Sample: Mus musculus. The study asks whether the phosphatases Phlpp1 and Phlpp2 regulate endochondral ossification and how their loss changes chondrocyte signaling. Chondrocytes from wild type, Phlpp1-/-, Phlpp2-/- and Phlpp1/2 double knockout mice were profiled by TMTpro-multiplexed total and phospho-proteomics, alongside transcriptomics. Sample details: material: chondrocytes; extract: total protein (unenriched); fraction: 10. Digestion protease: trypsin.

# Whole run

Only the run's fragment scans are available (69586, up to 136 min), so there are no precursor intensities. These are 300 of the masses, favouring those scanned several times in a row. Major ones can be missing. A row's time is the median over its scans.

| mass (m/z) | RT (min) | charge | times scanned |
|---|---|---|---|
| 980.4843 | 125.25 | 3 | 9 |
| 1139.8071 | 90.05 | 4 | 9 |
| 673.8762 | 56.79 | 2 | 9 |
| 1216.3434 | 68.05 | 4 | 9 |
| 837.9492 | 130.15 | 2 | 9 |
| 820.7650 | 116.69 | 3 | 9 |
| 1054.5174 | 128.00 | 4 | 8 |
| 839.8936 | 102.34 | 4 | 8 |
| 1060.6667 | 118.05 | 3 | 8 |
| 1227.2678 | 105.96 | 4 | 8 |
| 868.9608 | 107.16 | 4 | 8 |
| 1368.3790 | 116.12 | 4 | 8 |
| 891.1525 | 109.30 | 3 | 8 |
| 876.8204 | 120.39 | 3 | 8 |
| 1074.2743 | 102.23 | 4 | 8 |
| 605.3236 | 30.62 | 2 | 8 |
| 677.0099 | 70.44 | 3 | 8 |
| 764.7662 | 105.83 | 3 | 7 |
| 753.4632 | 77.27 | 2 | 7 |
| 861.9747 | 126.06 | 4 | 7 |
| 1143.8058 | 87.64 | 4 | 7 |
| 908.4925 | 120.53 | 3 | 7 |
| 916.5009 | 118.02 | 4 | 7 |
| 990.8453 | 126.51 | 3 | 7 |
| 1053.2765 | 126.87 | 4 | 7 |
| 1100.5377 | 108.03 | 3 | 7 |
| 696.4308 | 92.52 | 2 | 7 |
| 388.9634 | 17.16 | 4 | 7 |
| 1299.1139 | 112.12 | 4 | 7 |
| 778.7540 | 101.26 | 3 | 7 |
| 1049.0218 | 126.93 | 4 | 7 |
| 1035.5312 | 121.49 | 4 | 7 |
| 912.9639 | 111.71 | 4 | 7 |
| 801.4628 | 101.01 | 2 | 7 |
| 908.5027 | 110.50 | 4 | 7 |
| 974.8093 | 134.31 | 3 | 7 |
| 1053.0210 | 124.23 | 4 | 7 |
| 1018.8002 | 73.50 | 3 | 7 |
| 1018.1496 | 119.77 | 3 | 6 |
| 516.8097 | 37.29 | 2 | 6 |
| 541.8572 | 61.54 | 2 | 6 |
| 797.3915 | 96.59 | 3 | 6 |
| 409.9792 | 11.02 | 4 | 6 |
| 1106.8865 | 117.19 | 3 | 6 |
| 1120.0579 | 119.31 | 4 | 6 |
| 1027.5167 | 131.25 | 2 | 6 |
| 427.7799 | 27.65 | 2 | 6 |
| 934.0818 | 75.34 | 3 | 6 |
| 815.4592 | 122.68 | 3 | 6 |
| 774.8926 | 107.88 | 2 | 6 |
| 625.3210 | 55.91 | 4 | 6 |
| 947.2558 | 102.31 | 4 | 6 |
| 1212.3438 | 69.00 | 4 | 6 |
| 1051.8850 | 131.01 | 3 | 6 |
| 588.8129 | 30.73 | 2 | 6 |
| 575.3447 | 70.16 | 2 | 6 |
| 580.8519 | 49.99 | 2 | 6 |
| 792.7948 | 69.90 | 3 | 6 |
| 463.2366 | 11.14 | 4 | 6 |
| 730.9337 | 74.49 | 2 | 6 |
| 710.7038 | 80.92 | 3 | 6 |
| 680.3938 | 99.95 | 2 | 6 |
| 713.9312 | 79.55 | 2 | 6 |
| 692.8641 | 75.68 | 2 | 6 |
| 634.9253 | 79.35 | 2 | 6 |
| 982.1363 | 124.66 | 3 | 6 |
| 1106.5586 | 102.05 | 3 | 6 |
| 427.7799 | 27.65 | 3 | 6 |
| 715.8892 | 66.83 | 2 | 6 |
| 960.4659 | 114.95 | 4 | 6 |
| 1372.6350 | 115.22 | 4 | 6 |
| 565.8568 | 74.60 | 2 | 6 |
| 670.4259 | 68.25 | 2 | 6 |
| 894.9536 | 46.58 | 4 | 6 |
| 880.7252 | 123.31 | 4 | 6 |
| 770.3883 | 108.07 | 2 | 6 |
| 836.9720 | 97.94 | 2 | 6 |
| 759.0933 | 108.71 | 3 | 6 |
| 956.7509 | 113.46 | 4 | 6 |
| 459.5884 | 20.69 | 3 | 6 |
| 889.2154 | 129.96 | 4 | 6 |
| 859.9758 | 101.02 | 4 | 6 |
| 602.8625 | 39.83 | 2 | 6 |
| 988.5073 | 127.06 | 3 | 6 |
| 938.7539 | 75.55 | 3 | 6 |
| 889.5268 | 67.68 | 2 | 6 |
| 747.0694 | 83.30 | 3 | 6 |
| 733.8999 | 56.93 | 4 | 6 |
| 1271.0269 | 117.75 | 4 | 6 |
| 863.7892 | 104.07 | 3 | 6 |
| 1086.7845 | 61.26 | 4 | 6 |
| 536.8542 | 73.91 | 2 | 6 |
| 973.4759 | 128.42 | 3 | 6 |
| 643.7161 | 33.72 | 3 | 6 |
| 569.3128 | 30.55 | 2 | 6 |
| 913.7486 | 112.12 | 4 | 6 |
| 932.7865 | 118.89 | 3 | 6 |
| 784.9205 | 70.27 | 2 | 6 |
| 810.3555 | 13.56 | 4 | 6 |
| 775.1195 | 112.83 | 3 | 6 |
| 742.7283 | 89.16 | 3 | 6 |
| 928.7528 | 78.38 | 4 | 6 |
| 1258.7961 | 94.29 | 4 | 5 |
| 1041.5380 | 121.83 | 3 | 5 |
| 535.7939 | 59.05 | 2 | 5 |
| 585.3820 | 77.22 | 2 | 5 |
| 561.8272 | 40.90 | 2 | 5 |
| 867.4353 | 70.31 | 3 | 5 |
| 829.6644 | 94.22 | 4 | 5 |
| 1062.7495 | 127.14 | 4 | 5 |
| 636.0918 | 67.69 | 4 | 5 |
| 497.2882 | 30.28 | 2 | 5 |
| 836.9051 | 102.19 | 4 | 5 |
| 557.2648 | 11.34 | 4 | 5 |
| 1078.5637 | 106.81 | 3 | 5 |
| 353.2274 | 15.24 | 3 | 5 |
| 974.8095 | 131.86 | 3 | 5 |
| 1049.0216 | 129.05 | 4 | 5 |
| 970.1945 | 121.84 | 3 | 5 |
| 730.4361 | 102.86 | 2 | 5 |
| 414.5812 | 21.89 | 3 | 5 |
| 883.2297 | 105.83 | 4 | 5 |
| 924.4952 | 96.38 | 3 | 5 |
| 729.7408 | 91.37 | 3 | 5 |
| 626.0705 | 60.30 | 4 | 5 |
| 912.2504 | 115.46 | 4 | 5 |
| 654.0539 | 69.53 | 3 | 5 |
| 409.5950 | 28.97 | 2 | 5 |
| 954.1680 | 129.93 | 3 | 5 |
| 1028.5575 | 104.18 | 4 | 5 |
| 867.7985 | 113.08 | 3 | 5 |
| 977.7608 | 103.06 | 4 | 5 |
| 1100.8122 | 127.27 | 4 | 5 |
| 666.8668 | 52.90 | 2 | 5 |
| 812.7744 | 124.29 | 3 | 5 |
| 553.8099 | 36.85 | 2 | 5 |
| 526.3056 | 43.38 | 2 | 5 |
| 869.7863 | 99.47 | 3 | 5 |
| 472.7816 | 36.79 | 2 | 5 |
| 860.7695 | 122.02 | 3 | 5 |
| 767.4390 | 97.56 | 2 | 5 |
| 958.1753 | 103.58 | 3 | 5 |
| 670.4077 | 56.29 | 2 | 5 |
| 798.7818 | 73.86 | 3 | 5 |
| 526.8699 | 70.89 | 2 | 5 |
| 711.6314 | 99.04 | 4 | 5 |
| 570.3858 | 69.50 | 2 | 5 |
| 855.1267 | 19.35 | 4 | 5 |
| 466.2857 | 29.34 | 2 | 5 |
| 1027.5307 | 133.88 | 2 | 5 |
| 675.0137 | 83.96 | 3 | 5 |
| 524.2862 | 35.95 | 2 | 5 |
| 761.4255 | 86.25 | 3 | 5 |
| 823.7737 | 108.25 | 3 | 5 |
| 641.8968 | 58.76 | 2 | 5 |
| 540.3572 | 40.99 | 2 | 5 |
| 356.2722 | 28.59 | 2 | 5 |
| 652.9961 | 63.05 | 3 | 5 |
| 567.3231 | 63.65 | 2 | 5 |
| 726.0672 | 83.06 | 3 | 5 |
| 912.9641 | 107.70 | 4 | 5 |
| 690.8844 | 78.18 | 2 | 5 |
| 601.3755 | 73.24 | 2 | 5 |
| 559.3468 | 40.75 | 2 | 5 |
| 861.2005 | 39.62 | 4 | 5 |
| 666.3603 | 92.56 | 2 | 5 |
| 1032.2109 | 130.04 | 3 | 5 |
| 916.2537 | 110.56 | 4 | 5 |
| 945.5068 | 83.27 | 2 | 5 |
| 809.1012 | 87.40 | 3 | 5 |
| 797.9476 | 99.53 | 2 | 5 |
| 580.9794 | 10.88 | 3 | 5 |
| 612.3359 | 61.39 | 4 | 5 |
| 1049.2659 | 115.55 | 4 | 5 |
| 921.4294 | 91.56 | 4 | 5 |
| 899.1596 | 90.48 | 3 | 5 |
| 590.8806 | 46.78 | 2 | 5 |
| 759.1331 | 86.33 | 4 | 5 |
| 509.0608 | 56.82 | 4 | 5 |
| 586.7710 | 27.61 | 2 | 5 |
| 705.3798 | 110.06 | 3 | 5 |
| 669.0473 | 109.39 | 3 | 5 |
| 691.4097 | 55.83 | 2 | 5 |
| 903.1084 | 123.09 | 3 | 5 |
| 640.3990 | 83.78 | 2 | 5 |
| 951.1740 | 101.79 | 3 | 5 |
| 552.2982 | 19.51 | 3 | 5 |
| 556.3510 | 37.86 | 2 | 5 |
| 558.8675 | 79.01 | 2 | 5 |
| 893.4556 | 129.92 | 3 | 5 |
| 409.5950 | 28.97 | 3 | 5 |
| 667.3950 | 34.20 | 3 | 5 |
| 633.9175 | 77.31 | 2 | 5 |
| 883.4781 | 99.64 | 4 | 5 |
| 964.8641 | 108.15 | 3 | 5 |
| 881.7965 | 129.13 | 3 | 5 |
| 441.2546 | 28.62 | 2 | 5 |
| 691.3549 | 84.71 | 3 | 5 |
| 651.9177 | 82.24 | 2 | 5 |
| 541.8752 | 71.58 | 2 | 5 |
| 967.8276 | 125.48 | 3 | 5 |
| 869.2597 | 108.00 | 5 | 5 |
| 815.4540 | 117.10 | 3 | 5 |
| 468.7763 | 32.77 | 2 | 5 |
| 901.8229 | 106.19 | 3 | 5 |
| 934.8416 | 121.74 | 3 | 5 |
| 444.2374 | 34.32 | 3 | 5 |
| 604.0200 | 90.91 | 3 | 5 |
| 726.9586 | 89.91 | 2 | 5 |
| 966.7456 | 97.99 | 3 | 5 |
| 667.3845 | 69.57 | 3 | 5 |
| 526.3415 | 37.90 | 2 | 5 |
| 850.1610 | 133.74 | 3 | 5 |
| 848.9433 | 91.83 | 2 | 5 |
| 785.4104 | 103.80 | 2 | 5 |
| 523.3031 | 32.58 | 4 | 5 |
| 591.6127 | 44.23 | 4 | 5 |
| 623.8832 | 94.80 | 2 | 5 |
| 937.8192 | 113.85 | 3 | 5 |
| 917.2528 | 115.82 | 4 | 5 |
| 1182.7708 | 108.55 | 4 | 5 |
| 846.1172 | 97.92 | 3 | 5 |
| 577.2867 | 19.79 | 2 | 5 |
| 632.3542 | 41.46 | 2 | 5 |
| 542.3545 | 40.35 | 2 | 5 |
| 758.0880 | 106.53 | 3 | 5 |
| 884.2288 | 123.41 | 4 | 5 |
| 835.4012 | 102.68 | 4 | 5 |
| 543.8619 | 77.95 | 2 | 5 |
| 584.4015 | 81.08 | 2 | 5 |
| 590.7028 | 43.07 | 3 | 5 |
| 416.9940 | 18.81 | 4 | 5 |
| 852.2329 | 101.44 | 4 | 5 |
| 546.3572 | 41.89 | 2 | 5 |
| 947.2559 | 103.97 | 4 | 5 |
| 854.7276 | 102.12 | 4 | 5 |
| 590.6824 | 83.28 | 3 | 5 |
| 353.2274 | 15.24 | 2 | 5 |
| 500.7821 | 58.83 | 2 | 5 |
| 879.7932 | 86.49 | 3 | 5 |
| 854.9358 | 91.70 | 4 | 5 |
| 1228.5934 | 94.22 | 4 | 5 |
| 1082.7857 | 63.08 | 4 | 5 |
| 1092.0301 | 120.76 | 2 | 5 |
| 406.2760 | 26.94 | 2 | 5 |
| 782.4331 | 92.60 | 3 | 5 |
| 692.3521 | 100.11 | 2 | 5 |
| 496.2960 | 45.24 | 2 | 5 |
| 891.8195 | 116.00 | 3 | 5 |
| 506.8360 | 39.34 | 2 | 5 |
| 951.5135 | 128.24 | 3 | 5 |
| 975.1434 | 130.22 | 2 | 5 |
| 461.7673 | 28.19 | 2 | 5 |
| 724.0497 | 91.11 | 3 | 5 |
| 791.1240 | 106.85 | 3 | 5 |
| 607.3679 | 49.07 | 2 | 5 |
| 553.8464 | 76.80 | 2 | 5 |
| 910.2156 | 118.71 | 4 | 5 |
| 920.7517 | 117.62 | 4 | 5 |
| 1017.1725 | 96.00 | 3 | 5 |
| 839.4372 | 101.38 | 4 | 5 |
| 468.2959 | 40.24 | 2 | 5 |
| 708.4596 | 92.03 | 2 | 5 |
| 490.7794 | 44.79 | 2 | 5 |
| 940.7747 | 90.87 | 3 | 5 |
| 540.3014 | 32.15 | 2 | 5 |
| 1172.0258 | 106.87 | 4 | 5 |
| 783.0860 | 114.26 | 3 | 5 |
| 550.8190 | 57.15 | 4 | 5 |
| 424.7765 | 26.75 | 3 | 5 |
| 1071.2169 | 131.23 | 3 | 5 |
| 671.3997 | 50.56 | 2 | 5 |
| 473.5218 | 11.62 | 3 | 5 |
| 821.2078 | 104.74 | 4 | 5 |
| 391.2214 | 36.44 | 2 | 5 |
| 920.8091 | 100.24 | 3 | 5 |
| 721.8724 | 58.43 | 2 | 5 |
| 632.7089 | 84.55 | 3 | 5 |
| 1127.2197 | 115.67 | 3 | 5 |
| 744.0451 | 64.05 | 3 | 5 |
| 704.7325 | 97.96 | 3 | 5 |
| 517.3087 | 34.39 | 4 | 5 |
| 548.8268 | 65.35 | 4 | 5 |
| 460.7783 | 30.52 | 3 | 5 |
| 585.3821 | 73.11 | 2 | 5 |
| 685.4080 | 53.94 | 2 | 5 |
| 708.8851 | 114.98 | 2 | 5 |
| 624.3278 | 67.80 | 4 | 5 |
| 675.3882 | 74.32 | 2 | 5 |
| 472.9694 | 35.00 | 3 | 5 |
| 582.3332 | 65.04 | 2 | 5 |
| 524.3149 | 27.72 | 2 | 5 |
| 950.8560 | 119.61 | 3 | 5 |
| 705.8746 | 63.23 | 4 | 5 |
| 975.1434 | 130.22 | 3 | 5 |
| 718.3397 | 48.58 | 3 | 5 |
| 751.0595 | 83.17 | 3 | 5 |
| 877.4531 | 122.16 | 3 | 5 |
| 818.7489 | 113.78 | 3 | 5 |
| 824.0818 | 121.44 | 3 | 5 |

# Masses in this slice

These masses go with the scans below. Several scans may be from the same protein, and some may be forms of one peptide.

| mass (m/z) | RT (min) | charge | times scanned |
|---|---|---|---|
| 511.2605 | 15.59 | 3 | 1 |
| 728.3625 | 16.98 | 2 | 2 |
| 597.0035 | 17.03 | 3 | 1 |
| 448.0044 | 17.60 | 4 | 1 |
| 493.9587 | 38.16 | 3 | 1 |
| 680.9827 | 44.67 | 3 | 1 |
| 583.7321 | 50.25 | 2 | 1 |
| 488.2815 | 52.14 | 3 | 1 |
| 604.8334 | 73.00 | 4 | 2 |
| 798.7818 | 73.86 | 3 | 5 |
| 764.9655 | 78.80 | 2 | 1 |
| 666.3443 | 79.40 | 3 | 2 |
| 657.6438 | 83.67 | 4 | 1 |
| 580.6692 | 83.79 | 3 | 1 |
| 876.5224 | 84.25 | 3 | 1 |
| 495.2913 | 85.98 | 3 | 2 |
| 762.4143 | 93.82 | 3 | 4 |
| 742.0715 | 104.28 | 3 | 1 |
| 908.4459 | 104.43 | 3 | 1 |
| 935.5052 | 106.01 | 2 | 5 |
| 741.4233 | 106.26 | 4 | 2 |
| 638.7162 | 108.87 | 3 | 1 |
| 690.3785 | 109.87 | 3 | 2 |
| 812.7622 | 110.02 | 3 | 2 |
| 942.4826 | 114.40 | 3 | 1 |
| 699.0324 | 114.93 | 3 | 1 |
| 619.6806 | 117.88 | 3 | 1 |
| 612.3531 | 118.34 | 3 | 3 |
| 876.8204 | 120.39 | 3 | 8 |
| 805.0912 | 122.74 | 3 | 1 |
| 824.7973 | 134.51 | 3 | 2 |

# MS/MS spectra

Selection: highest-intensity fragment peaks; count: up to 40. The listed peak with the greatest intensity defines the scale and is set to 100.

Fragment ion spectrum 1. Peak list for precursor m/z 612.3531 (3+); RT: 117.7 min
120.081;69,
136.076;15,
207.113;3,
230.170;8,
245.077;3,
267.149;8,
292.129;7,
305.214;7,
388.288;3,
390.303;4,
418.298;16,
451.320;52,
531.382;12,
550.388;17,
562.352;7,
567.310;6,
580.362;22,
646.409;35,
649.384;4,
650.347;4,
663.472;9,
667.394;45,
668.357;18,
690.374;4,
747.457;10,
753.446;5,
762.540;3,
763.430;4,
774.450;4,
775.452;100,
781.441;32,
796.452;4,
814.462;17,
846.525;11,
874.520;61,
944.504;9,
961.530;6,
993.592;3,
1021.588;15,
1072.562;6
Peak labels: 451.320 (y1 +K(tmtpro)); 580.362 (y2 +E); 667.394 (y3 +S); 814.462 (y4 +F); 961.530 (y5 +F); 418.298 (b1 +(tmtpro)-L); 531.382 (b2 +L); 646.409 (b3 +D); 775.452 (b4 +E); 874.520 (b5 +V); 1021.588 (b6 +F); 562.352 (y2-H2O); 649.384 (y3-H2O); 796.452 (y4-H2O); 944.504 (y5-NH3); 390.303 (a1); 747.457 (a4); 846.525 (a5); 993.592 (a6); 245.077 (internal-DE); 120.081 (immonium F); 305.214 (tag ion)
Sequence: (tmtpro)-LLDEVFFSEK(tmtpro) (0.99)

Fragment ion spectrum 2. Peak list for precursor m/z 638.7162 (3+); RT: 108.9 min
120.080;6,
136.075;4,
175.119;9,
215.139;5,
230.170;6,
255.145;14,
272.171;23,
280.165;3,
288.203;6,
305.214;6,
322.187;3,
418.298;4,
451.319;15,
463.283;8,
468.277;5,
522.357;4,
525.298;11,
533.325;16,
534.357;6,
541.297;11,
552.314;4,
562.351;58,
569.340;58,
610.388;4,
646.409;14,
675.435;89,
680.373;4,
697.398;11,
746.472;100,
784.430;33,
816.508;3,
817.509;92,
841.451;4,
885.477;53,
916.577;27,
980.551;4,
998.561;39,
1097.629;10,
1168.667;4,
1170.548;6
Peak labels: 175.119 (y1 +R); 272.171 (y2 +P); 569.340 (y5 +PSI); 697.398 (y6 +Q); 784.430 (y7 +S); 885.477 (y8 +T); 998.561 (y9 +L); 1097.629 (y10 +V); 1168.667 (y11 +A); 463.283 (b2 +(tmtpro)-TG); 562.351 (b3 +V); 675.435 (b4 +L); 746.472 (b5 +A); 817.509 (b6 +A); 916.577 (b7 +V); 255.145 (y2-NH3); 552.314 (y5-NH3); 680.373 (y6-NH3); 980.551 (y9-H2O); 534.357 (a3); 215.139 (internal-LT); 305.214 (tag ion)
Sequence: (tmtpro)-TGVLAAVLTSQPSIPR (0.99)

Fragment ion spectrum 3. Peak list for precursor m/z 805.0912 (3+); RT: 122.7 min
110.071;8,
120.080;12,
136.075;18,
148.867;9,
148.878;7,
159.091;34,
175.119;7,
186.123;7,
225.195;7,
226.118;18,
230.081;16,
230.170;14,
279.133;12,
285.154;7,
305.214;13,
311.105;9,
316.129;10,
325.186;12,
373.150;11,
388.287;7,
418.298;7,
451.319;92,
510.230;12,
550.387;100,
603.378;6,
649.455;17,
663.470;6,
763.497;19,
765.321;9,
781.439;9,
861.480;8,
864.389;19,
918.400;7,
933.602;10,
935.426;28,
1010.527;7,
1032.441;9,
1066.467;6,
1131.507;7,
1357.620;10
Peak labels: 451.319 (y1 +K(tmtpro)); 550.387 (y2 +V); 649.455 (y3 +V); 763.497 (y4 +N); 933.602 (y6 +GL); 311.105 (b2 +YM(ox)); 765.321 (b7); 864.389 (b8 +V); 935.426 (b9 +A); 1066.467 (b10 +M); 918.400 (b9-NH3); 285.154 (internal-GLN); 316.129 (internal-WE); 373.150 (internal-WEG); 136.075 (immonium Y); 159.091 (immonium W); 305.214 (tag ion)
Sequence: YM(ox)NSGPVVAMVWEGLNVVK(tmtpro) (0.98)

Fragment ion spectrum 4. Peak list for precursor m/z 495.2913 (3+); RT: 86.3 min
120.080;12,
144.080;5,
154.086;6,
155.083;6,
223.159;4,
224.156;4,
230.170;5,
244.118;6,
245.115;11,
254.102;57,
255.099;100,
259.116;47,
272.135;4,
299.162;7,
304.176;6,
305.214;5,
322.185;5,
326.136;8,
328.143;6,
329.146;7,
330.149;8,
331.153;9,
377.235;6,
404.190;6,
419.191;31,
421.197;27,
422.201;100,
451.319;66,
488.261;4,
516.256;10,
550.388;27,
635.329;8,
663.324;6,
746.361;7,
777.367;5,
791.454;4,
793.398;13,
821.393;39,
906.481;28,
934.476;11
Peak labels: 451.319 (y1 +K(tmtpro)); 550.388 (y2 +V); 272.135 (b2 +DR); 516.256 (b4 +PF); 663.324 (b5 +F); 821.393 (b7 +TG); 934.476 (b8 +L); 746.361 (b6-H2O); 488.261 (a4); 635.329 (a5); 793.398 (a7); 906.481 (a8); 120.080 (immonium F); 305.214 (tag ion)
Sequence: DRPFFTGLVK(tmtpro) (0.99)

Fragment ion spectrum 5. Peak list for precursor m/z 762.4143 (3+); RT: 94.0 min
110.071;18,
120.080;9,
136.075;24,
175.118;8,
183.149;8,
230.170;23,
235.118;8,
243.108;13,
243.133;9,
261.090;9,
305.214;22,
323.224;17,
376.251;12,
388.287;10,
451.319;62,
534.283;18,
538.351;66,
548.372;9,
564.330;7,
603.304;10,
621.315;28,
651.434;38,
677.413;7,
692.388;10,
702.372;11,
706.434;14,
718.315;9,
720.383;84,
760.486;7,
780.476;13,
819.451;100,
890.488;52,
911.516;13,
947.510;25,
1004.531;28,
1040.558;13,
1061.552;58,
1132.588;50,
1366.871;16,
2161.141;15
Peak labels: 451.319 (y1 +K(tmtpro)); 538.351 (y2 +S); 651.434 (y3 +L); 780.476 (y4 +E); 911.516 (y5 +M); 1040.558 (y6 +E); 534.283 (b2 +(tmtpro)-ND); 621.315 (b3 +S); 720.383 (b4 +V); 819.451 (b5 +V); 890.488 (b6 +A); 947.510 (b7 +G); 1004.531 (b8 +G); 1061.552 (b9 +G); 1132.588 (b10 +A); 603.304 (b3-H2O); 702.372 (b4-H2O); 692.388 (a4); 243.108 (internal-AGGG); 243.133 (internal-IE); 261.090 (internal-EM); 305.214 (tag ion)
Sequence: (tmtpro)-NDSVVAGGGAIEMELSK(tmtpro) (0.99)

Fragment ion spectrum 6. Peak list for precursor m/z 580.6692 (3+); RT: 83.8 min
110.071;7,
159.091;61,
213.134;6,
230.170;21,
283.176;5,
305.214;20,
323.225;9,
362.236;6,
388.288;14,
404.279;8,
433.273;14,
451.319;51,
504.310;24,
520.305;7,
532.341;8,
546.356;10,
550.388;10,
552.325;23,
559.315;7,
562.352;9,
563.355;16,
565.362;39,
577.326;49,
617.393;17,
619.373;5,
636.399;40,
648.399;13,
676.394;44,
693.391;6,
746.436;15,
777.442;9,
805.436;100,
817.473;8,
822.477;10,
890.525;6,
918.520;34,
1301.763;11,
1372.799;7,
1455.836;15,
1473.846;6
Peak labels: 451.319 (y1 +K(tmtpro)); 565.362 (y2 +N); 636.399 (y3 +A); 822.477 (y4 +W); 362.236 (b1 +(tmtpro)-G); 433.273 (b2 +A); 520.305 (b3 +S); 577.326 (b4 +G); 676.394 (b5 +V); 805.436 (b6 +E); 918.520 (b7 +L); 619.373 (y3-NH3); 559.315 (b4-H2O); 648.399 (a5); 777.442 (a6); 890.525 (a7); 159.091 (immonium W); 305.214 (tag ion)
Sequence: (tmtpro)-GASGVELWANK(tmtpro) (0.99)

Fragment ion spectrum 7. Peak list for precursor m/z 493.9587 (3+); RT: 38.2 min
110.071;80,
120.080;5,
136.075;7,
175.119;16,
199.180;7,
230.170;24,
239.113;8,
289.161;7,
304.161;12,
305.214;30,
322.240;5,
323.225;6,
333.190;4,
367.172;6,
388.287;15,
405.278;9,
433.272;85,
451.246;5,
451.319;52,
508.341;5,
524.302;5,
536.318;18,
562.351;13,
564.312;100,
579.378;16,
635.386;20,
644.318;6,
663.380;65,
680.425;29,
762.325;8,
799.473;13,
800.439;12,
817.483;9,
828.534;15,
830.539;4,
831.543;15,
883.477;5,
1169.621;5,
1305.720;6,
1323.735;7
Peak labels: 451.319 (y1 +K(tmtpro)); 579.378 (y2 +Q); 680.425 (y3 +T); 817.483 (y4 +H); 524.302 (y6^2+ +MV); 433.272 (b1 +(tmtpro)-Q); 564.312 (b2 +M); 663.380 (b3 +V); 800.439 (b4 +H); 451.246 (b5^2+ +T); 562.351 (y2-NH3); 799.473 (y4-H2O); 883.477 (b5-H2O); 405.278 (a1); 536.318 (a2); 635.386 (a3); 239.113 (internal-HT); 367.172 (internal-HTQ); 110.071 (immonium H); 305.214 (tag ion)
Sequence: (tmtpro)-QMVHTQK(tmtpro) (0.99)

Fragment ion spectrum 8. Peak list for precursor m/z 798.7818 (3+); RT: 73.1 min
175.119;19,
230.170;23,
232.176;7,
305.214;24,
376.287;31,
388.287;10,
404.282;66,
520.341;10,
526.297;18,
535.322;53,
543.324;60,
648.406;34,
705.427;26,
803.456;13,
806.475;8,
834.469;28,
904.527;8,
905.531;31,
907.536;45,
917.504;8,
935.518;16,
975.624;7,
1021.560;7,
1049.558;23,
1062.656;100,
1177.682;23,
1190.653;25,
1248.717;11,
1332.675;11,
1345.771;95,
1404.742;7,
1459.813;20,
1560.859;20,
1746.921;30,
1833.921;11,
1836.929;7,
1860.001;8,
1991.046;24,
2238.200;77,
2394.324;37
Peak labels: 175.119 (y1 +R); 543.324 (y5); 975.624 (y6 +K(tmtpro)); 1062.656 (y7 +S); 1177.682 (y8 +D); 1248.717 (y9 +A); 1345.771 (y10 +P); 1459.813 (y11 +N); 1560.859 (y12 +T); 1746.921 (y14 +GE); 1860.001 (y15 +L); 1991.046 (y16 +M); 404.282 (b1 +(tmtpro)-V); 535.322 (b2 +M); 648.406 (b3 +L); 705.427 (b4 +G); 834.469 (b5 +E); 935.518 (b6 +T); 1049.558 (b7 +N); 1332.675 (b10 +PAD); 526.297 (y5-NH3); 917.504 (b6-H2O); 376.287 (a1); 806.475 (a5); 1021.560 (a7); 2394.324 (precursor); 520.341 (internal-SK(tmtpro)); 803.456 (internal-PADSK(tmtpro)); 305.214 (tag ion)
Sequence: (tmtpro)-VMLGETNPADSK(tmtpro)PGTIR (0.99)

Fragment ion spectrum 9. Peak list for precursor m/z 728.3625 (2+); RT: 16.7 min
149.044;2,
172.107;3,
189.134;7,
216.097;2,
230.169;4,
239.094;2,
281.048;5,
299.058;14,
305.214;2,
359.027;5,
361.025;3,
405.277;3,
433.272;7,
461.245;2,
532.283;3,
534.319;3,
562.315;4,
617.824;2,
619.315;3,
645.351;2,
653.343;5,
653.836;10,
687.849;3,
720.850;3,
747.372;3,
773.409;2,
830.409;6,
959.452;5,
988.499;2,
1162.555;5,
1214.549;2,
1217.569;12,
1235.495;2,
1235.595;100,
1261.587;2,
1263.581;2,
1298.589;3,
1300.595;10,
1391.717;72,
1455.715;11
Peak labels: 189.134 (y1 +R(me)); 461.245 (y4 +GSQ); 532.283 (y5 +A); 619.315 (y6 +S); 747.372 (y7 +Q); 433.272 (b1 +(tmtpro)-Q); 562.315 (b2 +E); 172.107 (y1-NH3); 830.409 (y8-CH4SO); 959.452 (y9-CH4SO); 645.351 (b3-CH4SO); 773.409 (b4-CH4SO); 988.499 (b7-CH4SO); 405.277 (a1); 534.319 (a2); 1455.715 (precursor); 305.214 (tag ion)
Sequence: (tmtpro)-QEM(ox)QSAGSQR(me) (0.40)

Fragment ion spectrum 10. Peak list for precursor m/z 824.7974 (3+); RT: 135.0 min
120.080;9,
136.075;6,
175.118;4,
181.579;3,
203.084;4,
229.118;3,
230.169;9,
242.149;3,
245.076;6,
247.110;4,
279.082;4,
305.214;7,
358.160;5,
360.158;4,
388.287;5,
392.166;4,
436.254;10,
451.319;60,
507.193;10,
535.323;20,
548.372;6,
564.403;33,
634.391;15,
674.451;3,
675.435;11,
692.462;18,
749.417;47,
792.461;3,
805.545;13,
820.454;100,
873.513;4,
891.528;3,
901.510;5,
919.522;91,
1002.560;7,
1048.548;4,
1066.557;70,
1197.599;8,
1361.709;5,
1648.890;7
Peak labels: 451.319 (y1 +K(tmtpro)); 564.403 (y2 +L); 692.462 (y3 +Q); 805.545 (y4 +L); 436.254 (b1 +(tmtpro)-M); 535.323 (b2 +V); 634.391 (b3 +V); 749.417 (b4 +D); 820.454 (b5 +A); 919.522 (b6 +V); 1066.557 (b7 +M(ox)); 1197.599 (b8 +M); 674.451 (y3-H2O); 675.435 (y3-NH3); 901.510 (b6-H2O); 1002.560 (b7-CH4SO); 1048.548 (b7-H2O); 1361.709 (b10-CH4SO); 792.461 (a5); 891.528 (a6); 229.118 (internal-LD); 242.149 (internal-LQ); 245.076 (internal-DE); 247.110 (internal-VM(ox)); 279.082 (internal-M(ox)M); 358.160 (internal-LDE); 360.158 (internal-MLD); 392.166 (internal-M(ox)ML); 507.193 (internal-M(ox)MLD); 305.214 (tag ion)
Sequence: (tmtpro)-MVVDAVM(ox)MLDELLQLK(tmtpro) (0.98)

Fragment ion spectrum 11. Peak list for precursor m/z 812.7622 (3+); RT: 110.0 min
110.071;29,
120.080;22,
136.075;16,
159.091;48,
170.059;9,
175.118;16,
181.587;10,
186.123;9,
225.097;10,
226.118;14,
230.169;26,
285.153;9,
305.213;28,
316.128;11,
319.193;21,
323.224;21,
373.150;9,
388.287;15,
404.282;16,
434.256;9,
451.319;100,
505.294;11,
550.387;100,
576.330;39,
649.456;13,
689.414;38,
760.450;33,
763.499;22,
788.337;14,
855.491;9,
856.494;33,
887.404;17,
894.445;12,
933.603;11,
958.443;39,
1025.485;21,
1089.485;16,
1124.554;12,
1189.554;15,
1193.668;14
Peak labels: 451.319 (y1 +K(tmtpro)); 550.387 (y2 +V); 649.456 (y3 +V); 763.499 (y4 +N); 933.603 (y6 +GL); 788.337 (b7); 887.404 (b8 +V); 958.443 (b9 +A); 1089.485 (b10 +M); 894.445 (b9-CH4SO); 1025.485 (b10-CH4SO); 1124.554 (b11-CH4SO); 225.097 (internal-HS); 285.153 (internal-GLN); 316.128 (internal-WE); 373.150 (internal-WEG); 110.071 (immonium H); 136.075 (immonium Y); 159.091 (immonium W); 305.213 (tag ion)
Sequence: YM(ox)HSGPVVAMVWEGLNVVK(tmtpro) (0.55); else YMHSGP(ox)VVAMVWEGLNVVK(tmtpro) (0.20); else YMH(ox)SGPVVAMVWEGLNVVK(tmtpro) (0.20)
The site of the modification is ambiguous.

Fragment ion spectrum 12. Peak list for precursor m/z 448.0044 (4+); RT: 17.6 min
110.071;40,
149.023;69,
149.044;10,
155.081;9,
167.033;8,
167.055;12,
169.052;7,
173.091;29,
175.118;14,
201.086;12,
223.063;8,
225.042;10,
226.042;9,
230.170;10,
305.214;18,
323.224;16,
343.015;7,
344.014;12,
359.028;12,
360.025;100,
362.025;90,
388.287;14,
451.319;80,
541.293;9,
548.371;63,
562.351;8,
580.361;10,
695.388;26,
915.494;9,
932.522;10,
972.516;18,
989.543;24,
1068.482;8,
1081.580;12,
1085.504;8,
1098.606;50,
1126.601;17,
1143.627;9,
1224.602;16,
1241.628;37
Peak labels: 451.319 (y1 +K(tmtpro)); 548.371 (y2 +P); 932.522 (b5); 989.543 (b6 +G); 1126.601 (b7 +H); 1241.628 (b8 +D); 915.494 (b5-NH3); 972.516 (b6-NH3); 1224.602 (b8-NH3); 1098.606 (a7); 110.071 (immonium H); 305.214 (tag ion)
Sequence: (tmtpro)-RRGEEGHDPK(tmtpro) (0.99)

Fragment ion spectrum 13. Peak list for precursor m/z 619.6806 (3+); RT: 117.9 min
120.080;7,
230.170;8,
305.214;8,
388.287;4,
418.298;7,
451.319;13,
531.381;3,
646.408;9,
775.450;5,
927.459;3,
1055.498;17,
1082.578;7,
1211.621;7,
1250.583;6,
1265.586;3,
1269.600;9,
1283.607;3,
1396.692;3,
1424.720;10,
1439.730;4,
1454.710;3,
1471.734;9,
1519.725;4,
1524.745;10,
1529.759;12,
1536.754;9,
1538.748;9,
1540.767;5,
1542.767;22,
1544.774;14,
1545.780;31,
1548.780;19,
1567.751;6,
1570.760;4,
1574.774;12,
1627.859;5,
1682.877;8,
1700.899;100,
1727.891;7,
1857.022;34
Peak labels: 451.319 (y1 +K(tmtpro)); 1082.578 (y6); 1211.621 (y7 +E); 1439.730 (y9 +LD); 418.298 (b1 +(tmtpro)-L); 531.381 (b2 +L); 646.408 (b3 +D); 775.450 (b4 +E); 1857.022 (precursor); 120.080 (immonium F); 305.214 (tag ion)
Sequence: (tmtpro)-LLDEVFFSEK(tmtpro) + a sodium ion in place of a proton (+21.982 Da) (site open) (0.40)

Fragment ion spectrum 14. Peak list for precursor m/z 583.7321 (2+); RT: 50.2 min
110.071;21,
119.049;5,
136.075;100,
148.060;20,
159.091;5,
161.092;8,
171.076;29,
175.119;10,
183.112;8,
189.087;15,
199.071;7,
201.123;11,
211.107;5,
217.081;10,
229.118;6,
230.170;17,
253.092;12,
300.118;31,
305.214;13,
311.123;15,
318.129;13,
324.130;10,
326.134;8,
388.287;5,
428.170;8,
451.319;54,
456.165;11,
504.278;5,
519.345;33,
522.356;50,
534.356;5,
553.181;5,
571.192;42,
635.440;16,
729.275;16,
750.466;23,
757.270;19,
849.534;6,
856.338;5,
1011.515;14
Peak labels: 148.060 (y1 +E); 311.123 (y2 +Y); 456.165 (b4); 571.192 (b5 +D); 757.270 (b6 +W); 856.338 (b7 +V); 553.181 (b5-H2O); 428.170 (a4); 729.275 (a6); 324.130 (internal-AHD); 110.071 (immonium H); 136.075 (immonium Y); 159.091 (immonium W)
Sequence: SC(cam)AHDWVYE (0.99)

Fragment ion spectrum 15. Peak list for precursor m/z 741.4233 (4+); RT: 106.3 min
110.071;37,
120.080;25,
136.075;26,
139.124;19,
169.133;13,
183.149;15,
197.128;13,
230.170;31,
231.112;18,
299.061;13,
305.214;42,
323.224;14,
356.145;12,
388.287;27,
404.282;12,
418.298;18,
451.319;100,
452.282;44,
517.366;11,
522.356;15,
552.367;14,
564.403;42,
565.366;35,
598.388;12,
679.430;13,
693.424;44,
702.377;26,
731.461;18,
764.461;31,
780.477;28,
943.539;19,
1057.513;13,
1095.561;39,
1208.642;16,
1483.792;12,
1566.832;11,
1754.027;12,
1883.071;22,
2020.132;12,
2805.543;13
Peak labels: 451.319 (y1 +K(tmtpro)); 564.403 (y2 +L); 679.430 (y3 +D); 780.477 (y4 +T); 943.539 (y5 +Y); 452.282 (b1 +(tmtpro)-F); 565.366 (b2 +L); 693.424 (b3 +Q); 764.461 (b4 +A); 1095.561 (b7 +SED); 1208.642 (b8 +L); 1754.027 (b10 +LK(tmtpro)); 1883.071 (b11 +E); 2020.132 (b12 +H); 110.071 (immonium H); 120.080 (immonium F); 136.075 (immonium Y); 305.214 (tag ion)
Sequence: (tmtpro)-FLQASEDLLK(tmtpro)EHYTDLK(tmtpro) (0.99)

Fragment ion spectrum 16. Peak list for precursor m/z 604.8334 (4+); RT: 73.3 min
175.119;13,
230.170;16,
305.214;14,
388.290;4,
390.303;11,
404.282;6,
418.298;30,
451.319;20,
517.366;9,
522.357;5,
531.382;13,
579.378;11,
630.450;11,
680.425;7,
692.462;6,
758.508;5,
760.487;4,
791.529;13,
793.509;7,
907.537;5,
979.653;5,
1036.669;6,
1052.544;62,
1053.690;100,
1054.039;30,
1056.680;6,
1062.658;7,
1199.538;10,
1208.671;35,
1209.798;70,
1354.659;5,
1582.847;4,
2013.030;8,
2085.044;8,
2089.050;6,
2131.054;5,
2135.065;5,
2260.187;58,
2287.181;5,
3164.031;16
Peak labels: 175.119 (y1 +R); 1062.658 (y7); 1582.847 (y12); 2013.030 (y16); 404.282 (b1 +(tmtpro)-V); 1354.659 (b10); 305.214 (tag ion)
Sequence: (tmtpro)-VMLGETNPADSK(tmtpro)PGTIR, carrying a sodium ion in place of a proton (+21.982 Da) at an undetermined site (0.35)

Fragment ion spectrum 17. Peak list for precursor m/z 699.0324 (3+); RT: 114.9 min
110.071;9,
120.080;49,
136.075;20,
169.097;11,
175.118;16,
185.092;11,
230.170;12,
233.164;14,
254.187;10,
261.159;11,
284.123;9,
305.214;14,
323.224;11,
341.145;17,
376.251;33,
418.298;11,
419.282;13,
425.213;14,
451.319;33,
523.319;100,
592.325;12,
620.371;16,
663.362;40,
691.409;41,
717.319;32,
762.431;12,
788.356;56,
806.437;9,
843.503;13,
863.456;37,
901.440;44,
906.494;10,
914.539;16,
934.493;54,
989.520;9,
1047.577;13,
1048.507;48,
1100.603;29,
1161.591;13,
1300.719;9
Peak labels: 175.118 (y1 +R); 425.213 (y3 +YS); 717.319 (y5 +YE); 788.356 (y6 +A); 901.440 (y7 +L); 1048.507 (y8 +F); 1161.591 (y9 +L); 376.251 (b1 +(tmtpro)-A); 523.319 (b2 +F); 620.371 (b3 +P); 691.409 (b4 +A); 806.437 (b5 +N(deam)); 863.456 (b6 +G); 934.493 (b7 +A); 1047.577 (b8 +L); 906.494 (a7); 169.097 (internal-PA); 233.164 (internal-LF-CO); 261.159 (internal-LF); 284.123 (internal-PAN(deam)); 341.145 (internal-PAN(deam)G); 120.080 (immonium F); 136.075 (immonium Y); 305.214 (tag ion)
Sequence: (tmtpro)-AFPAN(deam)GALFLAYEYSR (0.99)

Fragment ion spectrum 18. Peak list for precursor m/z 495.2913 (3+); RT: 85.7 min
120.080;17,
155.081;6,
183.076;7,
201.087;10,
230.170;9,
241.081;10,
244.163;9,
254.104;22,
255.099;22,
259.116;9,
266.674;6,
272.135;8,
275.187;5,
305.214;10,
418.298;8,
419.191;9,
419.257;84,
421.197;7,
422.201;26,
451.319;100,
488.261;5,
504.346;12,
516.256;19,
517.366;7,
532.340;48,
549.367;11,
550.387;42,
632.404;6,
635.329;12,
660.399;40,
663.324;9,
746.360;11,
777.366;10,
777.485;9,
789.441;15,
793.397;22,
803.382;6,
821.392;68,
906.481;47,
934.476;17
Same precursor as scan 4. Recurring here: scan 4's b2, b4, b5, b7, b8, y1 and y2.
Peak labels: 451.319 (y1 +K(tmtpro)); 550.387 (y2 +V); 272.135 (b2 +DR); 516.256 (b4 +PF); 663.324 (b5 +F); 821.392 (b7 +TG); 934.476 (b8 +L); 746.360 (b6-H2O); 803.382 (b7-H2O); 488.261 (a4); 635.329 (a5); 793.397 (a7); 906.481 (a8); 120.080 (immonium F); 305.214 (tag ion)
Sequence: DRPFFTGLVK(tmtpro) (0.99)

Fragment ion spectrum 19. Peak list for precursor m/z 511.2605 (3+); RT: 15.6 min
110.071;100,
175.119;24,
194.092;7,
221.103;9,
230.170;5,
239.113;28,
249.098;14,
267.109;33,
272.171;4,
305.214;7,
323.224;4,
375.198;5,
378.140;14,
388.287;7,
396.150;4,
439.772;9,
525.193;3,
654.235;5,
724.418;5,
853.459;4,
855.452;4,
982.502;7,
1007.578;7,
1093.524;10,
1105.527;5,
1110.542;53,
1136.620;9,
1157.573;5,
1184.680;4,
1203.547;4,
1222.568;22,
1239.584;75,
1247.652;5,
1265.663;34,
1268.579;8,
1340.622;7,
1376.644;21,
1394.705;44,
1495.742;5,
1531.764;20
Peak labels: 175.119 (y1 +R); 375.198 (y3 +AE); 439.772 (y5^2+ +AK(tmtpro)); 1007.578 (y6 +E); 1136.620 (y7 +E); 1265.663 (y8 +E); 1394.705 (y9 +E); 267.109 (b2 +HE); 396.150 (b3 +E); 525.193 (b4 +E); 654.235 (b5 +E); 1157.573 (b7 +AK(tmtpro)); 1247.652 (y8-H2O); 249.098 (b2-H2O); 378.140 (b3-H2O); 1340.622 (b9-NH3); 239.113 (a2); 1531.764 (precursor); 110.071 (immonium H); 305.214 (tag ion)
Sequence: HEEEEAK(tmtpro)AER (0.99)

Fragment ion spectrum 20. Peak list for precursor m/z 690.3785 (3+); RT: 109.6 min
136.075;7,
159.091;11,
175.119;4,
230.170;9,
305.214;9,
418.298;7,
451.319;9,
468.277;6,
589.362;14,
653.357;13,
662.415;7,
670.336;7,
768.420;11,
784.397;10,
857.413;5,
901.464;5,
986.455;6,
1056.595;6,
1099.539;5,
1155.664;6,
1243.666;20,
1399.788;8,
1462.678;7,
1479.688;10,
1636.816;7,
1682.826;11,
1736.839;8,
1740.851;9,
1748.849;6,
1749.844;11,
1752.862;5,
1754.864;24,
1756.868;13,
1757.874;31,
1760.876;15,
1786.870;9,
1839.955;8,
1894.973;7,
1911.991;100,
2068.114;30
Peak labels: 451.319 (y1 +K(tmtpro)); 1056.595 (y7); 1155.664 (y8 +V); 1399.788 (y10 +MI); 468.277 (b1 +(tmtpro)-Y); 670.336 (b3 +SD); 136.075 (immonium Y); 305.214 (tag ion)
Sequence: (tmtpro)-YSDMIVAAIQAEK(tmtpro) and a sodium ion in place of a proton (+21.982 Da), position not fixed by the fragments (0.40)

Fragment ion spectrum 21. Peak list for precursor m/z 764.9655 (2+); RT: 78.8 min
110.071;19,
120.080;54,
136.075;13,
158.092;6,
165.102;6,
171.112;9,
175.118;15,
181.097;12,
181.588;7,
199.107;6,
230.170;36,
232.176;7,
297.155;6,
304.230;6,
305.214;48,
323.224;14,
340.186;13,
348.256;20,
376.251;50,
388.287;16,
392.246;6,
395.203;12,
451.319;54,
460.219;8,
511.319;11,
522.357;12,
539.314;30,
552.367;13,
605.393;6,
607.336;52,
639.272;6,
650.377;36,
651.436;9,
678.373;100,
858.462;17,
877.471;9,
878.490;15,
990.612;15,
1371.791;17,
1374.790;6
Peak labels: 451.319 (y1 +K(tmtpro)); 552.367 (y2 +T); 651.436 (y3 +V); 990.612 (y6 +PLE); 376.251 (b1 +(tmtpro)-A); 539.314 (b2 +Y); 878.490 (b5 +PLE); 348.256 (a1); 511.319 (a2); 340.186 (internal-PLE); 136.075 (immonium Y); 305.214 (tag ion)
Sequence: (tmtpro)-AYPLEVTK(tmtpro) (0.99)

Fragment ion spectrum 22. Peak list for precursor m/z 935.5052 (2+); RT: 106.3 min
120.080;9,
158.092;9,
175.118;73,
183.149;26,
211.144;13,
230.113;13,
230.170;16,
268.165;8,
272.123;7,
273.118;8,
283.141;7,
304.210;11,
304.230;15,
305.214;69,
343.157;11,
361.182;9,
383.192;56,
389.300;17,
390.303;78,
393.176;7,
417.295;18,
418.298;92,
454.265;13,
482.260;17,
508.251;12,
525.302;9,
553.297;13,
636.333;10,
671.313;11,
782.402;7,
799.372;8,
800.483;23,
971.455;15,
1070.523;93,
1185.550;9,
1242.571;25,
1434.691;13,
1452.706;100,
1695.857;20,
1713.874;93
Peak labels: 175.118 (y1 +R); 361.182 (y3 +AD); 508.251 (y4 +F); 671.313 (y5 +Y); 799.372 (y6 +Q); 971.455 (y8 +AT); 1070.523 (y9 +V); 1185.550 (y10 +D); 1242.571 (y11 +G); 1452.706 (y13 +PI); 418.298 (b1 +(tmtpro)-L); 800.483 (b5); 158.092 (y1-NH3); 273.118 (y2-NH3); 1434.691 (y13-H2O); 390.303 (a1); 183.149 (internal-PI-CO); 211.144 (internal-PI); 230.113 (internal-TQ); 268.165 (internal-PIG); 272.123 (internal-GDV); 383.192 (internal-PIGD); 393.176 (internal-TQY); 482.260 (internal-PIGDV); 553.297 (internal-PIGDVA); 120.080 (immonium F); 305.214 (tag ion)
Sequence: (tmtpro)-LPIGDVATQYFADR (0.99)

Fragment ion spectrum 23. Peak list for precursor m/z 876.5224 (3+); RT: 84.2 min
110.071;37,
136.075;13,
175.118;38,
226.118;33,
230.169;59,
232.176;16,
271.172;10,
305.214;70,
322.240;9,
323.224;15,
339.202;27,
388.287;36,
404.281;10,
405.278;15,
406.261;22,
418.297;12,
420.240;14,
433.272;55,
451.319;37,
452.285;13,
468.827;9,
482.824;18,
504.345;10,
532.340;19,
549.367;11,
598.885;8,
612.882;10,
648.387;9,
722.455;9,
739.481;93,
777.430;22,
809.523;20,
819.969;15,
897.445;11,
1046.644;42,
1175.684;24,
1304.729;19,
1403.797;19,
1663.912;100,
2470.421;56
Peak labels: 175.118 (y1 +R); 739.481 (y6); 1046.644 (y9 +GLH); 1175.684 (y10 +E); 1304.729 (y11 +E); 1403.797 (y12 +V); 1663.912 (y14 +PY); 433.272 (b1 +(tmtpro)-Q); 532.340 (b2 +V); 482.824 (b3^2+ +K(tmtpro)); 612.882 (b5^2+ +PY); 819.969 (b9^2+); 722.455 (y6-NH3); 405.278 (a1); 504.345 (a2); 226.118 (internal-PQ); 339.202 (internal-PQI); 452.285 (internal-PQII); 110.071 (immonium H); 136.075 (immonium Y); 305.214 (tag ion)
Sequence: (tmtpro)-QVK(tmtpro)PYVEEGLHPQIIIR (0.99)

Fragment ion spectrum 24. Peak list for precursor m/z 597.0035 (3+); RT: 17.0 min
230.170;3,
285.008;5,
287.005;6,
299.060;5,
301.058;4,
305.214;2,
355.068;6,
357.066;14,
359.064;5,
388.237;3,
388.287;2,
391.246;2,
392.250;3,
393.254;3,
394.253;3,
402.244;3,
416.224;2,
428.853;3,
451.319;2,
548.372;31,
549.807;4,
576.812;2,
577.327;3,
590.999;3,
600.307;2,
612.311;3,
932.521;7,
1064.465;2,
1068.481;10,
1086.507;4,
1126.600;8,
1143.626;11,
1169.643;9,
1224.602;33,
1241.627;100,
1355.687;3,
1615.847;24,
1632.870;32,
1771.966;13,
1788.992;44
Same neutral mass as scan 12, at another charge. Recurring here: scan 12's b5, b7, b8, y1 and y2.
Peak labels: 451.319 (y1 +K(tmtpro)); 548.372 (y2 +P); 402.244 (b4^2+); 932.521 (b5 +E); 1126.600 (b7 +GH); 1241.627 (b8 +D); 1224.602 (b8-NH3); 612.311 (b8-H2O^2+); 590.999 (precursor-H2O^3+); 1788.992 (precursor); 305.214 (tag ion)
Sequence: (tmtpro)-RRGEEGHDPK(tmtpro) (0.99)

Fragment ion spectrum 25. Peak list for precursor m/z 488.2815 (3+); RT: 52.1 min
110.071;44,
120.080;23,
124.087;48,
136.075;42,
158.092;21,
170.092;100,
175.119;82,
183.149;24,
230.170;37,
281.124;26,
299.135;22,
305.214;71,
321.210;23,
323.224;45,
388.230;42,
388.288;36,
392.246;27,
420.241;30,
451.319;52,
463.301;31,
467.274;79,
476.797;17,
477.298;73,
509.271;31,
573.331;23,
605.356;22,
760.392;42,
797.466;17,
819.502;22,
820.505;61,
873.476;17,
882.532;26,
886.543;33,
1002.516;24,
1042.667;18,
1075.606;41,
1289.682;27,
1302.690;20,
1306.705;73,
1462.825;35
Peak labels: 175.119 (y1 +R); 388.230 (y3 +NV); 760.392 (y7); 873.476 (y8 +L); 1002.516 (y9 +E); 1075.606 (b7); 158.092 (y1-NH3); 573.331 (b2-NH3); 1462.825 (precursor); 305.214 (tag ion)
Sequence: (tmtpro)-RELGSLDNVR (0.99)

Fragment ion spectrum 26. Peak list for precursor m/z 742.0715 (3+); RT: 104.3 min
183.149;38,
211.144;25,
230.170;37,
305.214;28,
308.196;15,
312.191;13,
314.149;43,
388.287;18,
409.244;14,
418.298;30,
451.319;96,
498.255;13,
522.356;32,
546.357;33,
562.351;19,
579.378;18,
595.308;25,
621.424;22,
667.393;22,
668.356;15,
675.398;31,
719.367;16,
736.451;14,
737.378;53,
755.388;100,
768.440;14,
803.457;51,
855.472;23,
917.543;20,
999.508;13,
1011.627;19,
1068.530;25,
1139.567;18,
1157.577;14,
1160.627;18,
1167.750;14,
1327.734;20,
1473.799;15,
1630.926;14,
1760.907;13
Peak labels: 451.319 (y1 +K(tmtpro)); 667.393 (y3 +SE); 768.440 (y4 +T); 855.472 (y5 +S); 668.356 (b3 +(tmtpro)-EFS); 755.388 (b4 +S); 999.508 (b6 +PF); 1157.577 (b8 +SA); 562.351 (y2-H2O); 737.378 (b4-H2O); 1068.530 (b7-H2O); 1139.567 (b8-H2O); 305.214 (tag ion)
Sequence: (tmtpro)-EFSSPFSAVISTSEK(tmtpro) (0.99)

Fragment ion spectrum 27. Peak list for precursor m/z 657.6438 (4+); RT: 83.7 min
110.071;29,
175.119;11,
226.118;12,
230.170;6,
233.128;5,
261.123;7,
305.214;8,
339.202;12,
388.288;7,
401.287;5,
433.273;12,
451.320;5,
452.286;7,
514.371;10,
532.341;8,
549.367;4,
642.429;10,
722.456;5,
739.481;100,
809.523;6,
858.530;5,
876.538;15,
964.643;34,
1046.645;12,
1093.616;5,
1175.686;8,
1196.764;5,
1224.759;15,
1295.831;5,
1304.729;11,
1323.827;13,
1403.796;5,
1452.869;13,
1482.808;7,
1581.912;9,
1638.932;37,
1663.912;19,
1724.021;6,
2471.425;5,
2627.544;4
Same neutral mass as scan 23, in a different charge state. Recurring here: that scan's b2, y1, y6, y9, y10, y11, y12 and y14.
Peak labels: 175.119 (y1 +R); 401.287 (y3 +II); 514.371 (y4 +I); 642.429 (y5 +Q); 739.481 (y6 +P); 876.538 (y7 +H); 1046.645 (y9 +GL); 1175.686 (y10 +E); 1304.729 (y11 +E); 1403.796 (y12 +V); 1663.912 (y14 +PY); 433.273 (b1 +(tmtpro)-Q); 532.341 (b2 +V); 964.643 (b3 +K(tmtpro)); 1224.759 (b5 +PY); 1323.827 (b6 +V); 1452.869 (b7 +E); 1581.912 (b8 +E); 1638.932 (b9 +G); 722.456 (y6-NH3); 1196.764 (a5); 1295.831 (a6); 2627.544 (precursor); 226.118 (internal-PQ); 233.128 (internal-PY-CO); 261.123 (internal-PY); 339.202 (internal-PQI); 452.286 (internal-PQII); 110.071 (immonium H); 305.214 (tag ion)
Sequence: (tmtpro)-QVK(tmtpro)PYVEEGLHPQIIIR (0.99)

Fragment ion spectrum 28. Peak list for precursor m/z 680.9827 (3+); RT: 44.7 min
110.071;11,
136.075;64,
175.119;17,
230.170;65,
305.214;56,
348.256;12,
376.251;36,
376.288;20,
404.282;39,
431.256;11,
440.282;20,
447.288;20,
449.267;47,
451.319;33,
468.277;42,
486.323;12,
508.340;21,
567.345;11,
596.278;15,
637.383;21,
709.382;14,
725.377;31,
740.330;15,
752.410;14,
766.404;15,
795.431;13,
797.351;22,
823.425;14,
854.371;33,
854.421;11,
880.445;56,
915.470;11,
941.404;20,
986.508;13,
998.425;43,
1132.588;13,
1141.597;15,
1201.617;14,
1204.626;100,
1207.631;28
Peak labels: 175.119 (y1 +R); 596.278 (y6); 740.330 (y8 +GS); 797.351 (y9 +G); 854.371 (y10 +G); 941.404 (y11 +S); 998.425 (y12 +G); 449.267 (b2 +(tmtpro)-GS); 709.382 (b4 +PY); 766.404 (b5 +G); 823.425 (b6 +G); 880.445 (b7 +G); 431.256 (b2-H2O); 795.431 (a6); 136.075 (immonium Y); 305.214 (tag ion)
Sequence: (tmtpro)-GSPYGGGYGSGGGSGGYGSR (0.99)

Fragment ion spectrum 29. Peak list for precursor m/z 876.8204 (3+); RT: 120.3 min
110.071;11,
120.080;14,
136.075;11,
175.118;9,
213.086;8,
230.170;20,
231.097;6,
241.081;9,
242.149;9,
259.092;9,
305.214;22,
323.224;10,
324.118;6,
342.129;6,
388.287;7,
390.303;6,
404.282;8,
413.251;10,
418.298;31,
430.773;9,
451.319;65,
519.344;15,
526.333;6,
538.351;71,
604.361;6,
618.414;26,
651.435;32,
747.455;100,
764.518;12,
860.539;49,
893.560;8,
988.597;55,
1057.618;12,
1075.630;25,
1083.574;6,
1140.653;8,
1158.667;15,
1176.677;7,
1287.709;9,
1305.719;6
Peak labels: 451.319 (y1 +K(tmtpro)); 538.351 (y2 +S); 651.435 (y3 +L); 764.518 (y4 +L); 893.560 (y5 +E); 418.298 (b1 +(tmtpro)-I); 519.344 (b2 +T); 618.414 (b3 +V); 747.455 (b4 +E); 860.539 (b5 +L); 988.597 (b6 +Q); 1075.630 (b7 +S); 1176.677 (b8 +T); 1305.719 (b9 +E); 1057.618 (b7-H2O); 1158.667 (b8-H2O); 1287.709 (b9-H2O); 390.303 (a1); 213.086 (internal-TE-H2O); 231.097 (internal-TE); 241.081 (internal-EE-H2O); 242.149 (internal-LQ); 259.092 (internal-EE); 305.214 (tag ion)
Sequence: (tmtpro)-ITVELQSTEEETAELLSK(tmtpro) (0.99)

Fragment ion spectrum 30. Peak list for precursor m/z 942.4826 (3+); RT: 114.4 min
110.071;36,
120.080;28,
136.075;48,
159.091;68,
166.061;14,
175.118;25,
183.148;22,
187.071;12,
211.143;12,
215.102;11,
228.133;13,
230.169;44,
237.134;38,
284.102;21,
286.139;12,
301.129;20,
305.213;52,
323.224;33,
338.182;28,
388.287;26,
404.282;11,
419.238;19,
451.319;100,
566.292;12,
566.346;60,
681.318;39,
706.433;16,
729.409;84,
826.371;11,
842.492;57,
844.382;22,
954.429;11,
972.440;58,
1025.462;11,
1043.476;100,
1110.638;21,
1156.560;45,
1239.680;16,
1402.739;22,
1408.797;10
Peak labels: 451.319 (y1 +K(tmtpro)); 566.346 (y2 +D); 729.409 (y3 +Y); 842.492 (y4 +L); 237.134 (b2 +VH); 338.182 (b3 +T); 566.292 (b5 +VE); 681.318 (b6 +D); 844.382 (b7 +Y); 972.440 (b8 +Q); 1043.476 (b9 +A); 1156.560 (b10 +I); 419.238 (b4-H2O); 826.371 (b7-H2O); 954.429 (b8-H2O); 1025.462 (b9-H2O); 187.071 (internal-DA); 215.102 (internal-VD); 228.133 (internal-NI); 286.139 (internal-VDA); 301.129 (internal-WN); 110.071 (immonium H); 136.075 (immonium Y); 159.091 (immonium W); 305.213 (tag ion)
Sequence: VHTVEDYQAIVDAEWNILYDK(tmtpro) (0.99)

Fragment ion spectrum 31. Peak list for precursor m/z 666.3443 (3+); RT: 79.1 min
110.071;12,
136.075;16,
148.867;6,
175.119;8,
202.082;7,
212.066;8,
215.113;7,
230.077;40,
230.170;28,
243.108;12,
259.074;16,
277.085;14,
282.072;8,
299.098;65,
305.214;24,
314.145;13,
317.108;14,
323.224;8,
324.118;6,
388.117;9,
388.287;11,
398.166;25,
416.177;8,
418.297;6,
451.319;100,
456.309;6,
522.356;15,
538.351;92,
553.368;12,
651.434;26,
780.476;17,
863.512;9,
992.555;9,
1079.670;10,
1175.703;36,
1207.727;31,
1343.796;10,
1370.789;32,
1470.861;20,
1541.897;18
Compared with scan 5, this peptide measures about 288.21 Da lighter. The peaks in common include that scan's y1, y2, y3 and y4.
Peak labels: 451.319 (y1 +K(tmtpro)); 538.351 (y2 +S); 651.434 (y3 +L); 780.476 (y4 +E); 230.077 (b2 +ND); 317.108 (b3 +S); 416.177 (b4 +V); 863.512 (y5-CH4SO); 992.555 (y6-CH4SO); 212.066 (b2-H2O); 299.098 (b3-H2O); 398.166 (b4-H2O); 202.082 (a2); 243.108 (internal-AGGG); 259.074 (internal-EM(ox)-H2O); 277.085 (internal-EM(ox)); 305.214 (tag ion)
Sequence: NDSVVAGGGAIEM(ox)ELSK(tmtpro) (0.90)

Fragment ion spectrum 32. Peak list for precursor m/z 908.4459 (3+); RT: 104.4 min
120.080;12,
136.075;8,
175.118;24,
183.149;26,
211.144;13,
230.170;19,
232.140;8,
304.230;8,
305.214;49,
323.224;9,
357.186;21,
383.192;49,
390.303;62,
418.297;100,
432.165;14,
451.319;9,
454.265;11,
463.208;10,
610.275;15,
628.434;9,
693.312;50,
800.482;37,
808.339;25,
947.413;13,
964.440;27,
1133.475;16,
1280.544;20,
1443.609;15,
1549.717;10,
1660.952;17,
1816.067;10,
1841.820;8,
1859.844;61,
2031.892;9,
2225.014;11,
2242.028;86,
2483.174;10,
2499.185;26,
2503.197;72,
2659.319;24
Compared with scan 22, the neutral mass is about 853.32 Da heavier. Shared peaks include scan 22's b1, b5 and y1.
Peak labels: 175.118 (y1 +R); 232.140 (y2 +G); 463.208 (y4 +C(cam)A); 610.275 (y5 +F); 418.297 (b1 +(tmtpro)-L); 628.434 (b3 +PI); 800.482 (b5 +GD); 693.312 (y6-CH4SO); 808.339 (y7-CH4SO); 964.440 (y8-CH4SO); 1859.844 (y16-CH4SO); 2031.892 (y18-CH4SO); 2242.028 (y20-CH4SO); 390.303 (a1); 383.192 (internal-PIGD); 120.080 (immonium F); 136.075 (immonium Y); 305.214 (tag ion)
Sequence: (tmtpro)-LPIGDVATQYFADRDM(ox)FC(cam)AGR (0.90)

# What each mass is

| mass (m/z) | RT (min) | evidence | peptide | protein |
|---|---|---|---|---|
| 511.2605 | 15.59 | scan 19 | HEEEEAK(tmtpro)AER | Psma4 |
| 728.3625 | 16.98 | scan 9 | (tmtpro)-QEM(ox)QSAGSQR(me) (only a guess) | Hnrnpa3, if the peptide is right |
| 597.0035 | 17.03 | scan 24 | (tmtpro)-RRGEEGHDPK(tmtpro) | Hnrnpa3 |
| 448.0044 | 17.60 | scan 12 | (tmtpro)-RRGEEGHDPK(tmtpro) | Hnrnpa3 |
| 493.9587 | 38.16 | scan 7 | (tmtpro)-QMVHTQK(tmtpro) | Arfip1 |
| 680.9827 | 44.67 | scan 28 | (tmtpro)-GSPYGGGYGSGGGSGGYGSR | Hnrnpa3 |
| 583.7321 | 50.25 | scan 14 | SC(cam)AHDWVYE | Nme1nme2 |
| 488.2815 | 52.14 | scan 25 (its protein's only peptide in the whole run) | (tmtpro)-RELGSLDNVR | Blvra (rests on one peptide) |
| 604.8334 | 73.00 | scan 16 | (tmtpro)-VMLGETNPADSK(tmtpro)PGTIR with a sodium ion in place of a proton (+21.982 Da) (unlocalised) (only a guess) | Nme1nme2 (or a close relative), if the peptide is right |
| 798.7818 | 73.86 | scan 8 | (tmtpro)-VMLGETNPADSK(tmtpro)PGTIR | Nme1nme2 (or a close relative) |
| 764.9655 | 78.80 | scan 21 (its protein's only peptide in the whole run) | (tmtpro)-AYPLEVTK(tmtpro) | Ercc2 (rests on one peptide) |
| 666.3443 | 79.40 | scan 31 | NDSVVAGGGAIEM(ox)ELSK(tmtpro) | Cct7 |
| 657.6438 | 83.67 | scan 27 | (tmtpro)-QVK(tmtpro)PYVEEGLHPQIIIR | Cct7 |
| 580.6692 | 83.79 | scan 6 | (tmtpro)-GASGVELWANK(tmtpro) | Inpp1 |
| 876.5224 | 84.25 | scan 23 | (tmtpro)-QVK(tmtpro)PYVEEGLHPQIIIR | Cct7 |
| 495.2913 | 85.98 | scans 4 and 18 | DRPFFTGLVK(tmtpro) | Nme1nme2 |
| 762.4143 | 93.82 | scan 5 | (tmtpro)-NDSVVAGGGAIEMELSK(tmtpro) | Cct7 |
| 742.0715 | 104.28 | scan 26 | (tmtpro)-EFSSPFSAVISTSEK(tmtpro) | Inpp1 |
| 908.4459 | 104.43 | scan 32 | (tmtpro)-LPIGDVATQYFADRDM(ox)FC(cam)AGR | Cct7 |
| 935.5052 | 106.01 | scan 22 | (tmtpro)-LPIGDVATQYFADR | Cct7 |
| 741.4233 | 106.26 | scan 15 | (tmtpro)-FLQASEDLLK(tmtpro)EHYTDLK(tmtpro) | Nme1nme2 |
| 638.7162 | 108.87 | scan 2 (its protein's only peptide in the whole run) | (tmtpro)-TGVLAAVLTSQPSIPR | Reps1 (rests on one peptide) |
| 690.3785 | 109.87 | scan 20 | (tmtpro)-YSDMIVAAIQAEK(tmtpro) and a sodium ion in place of a proton (+21.982 Da), position not fixed by the fragments (only a guess) | H1-0, if the peptide is right |
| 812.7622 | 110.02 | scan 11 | YM(ox)HSGPVVAMVWEGLNVVK(tmtpro) (site uncertain) | Nme1nme2 |
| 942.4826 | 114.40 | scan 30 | VHTVEDYQAIVDAEWNILYDK(tmtpro) | Cct7 |
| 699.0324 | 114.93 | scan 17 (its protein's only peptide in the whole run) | (tmtpro)-AFPAN(deam)GALFLAYEYSR | Slc25a15 (rests on one peptide) |
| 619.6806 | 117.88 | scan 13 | (tmtpro)-LLDEVFFSEK(tmtpro), carrying a sodium ion in place of a proton (+21.982 Da) at an undetermined site (only a guess) | Psma4, if the peptide is right |
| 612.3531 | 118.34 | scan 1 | (tmtpro)-LLDEVFFSEK(tmtpro) | Psma4 |
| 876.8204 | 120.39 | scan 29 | (tmtpro)-ITVELQSTEEETAELLSK(tmtpro) | Inpp1 |
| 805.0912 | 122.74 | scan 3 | YM(ox)NSGPVVAMVWEGLNVVK(tmtpro) | Nme1nme2 |
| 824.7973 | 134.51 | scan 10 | (tmtpro)-MVVDAVM(ox)MLDELLQLK(tmtpro) | Cct7 |

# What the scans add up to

- Scans 1 and 19: 2 peptides of Proteasome subunit alpha type-4 (Psma4, Q9R1P0). These scans cover residues 55-64 and 240-249 of its 261 residues. Scan 13 may belong here too.
- Scans 3, 4, 8, 11, 14, 15 and 18: 6 peptides of Nucleoside diphosphate kinase (Nme1nme2, E9PZF0). These scans cover residues 40-85, 89-105, 182-200 and 259-267 of its 267 residues. 1 of the peptides could also come from a close relative. Scan 16 may belong here too.
- Scans 5, 10, 22, 23, 27, 30, 31 and 32: 6 peptides of T-complex protein 1 subunit eta (Cct7, P80313). These scans cover residues 107-123, 178-193, 257-277, 293-313 and 402-418 of its 544 residues.
- Scans 6, 26 and 29: 3 peptides of Inositol polyphosphate 1-phosphatase (Inpp1, P49442). These scans cover residues 92-109, 252-266 and 356-366 of its 396 residues.
- Scans 12, 24 and 28: 2 peptides of Heterogeneous nuclear ribonucleoprotein A3 (Hnrnpa3, Q8BG05). These scans cover residues 20-29 and 358-377 of its 379 residues. Scan 9 may belong here too.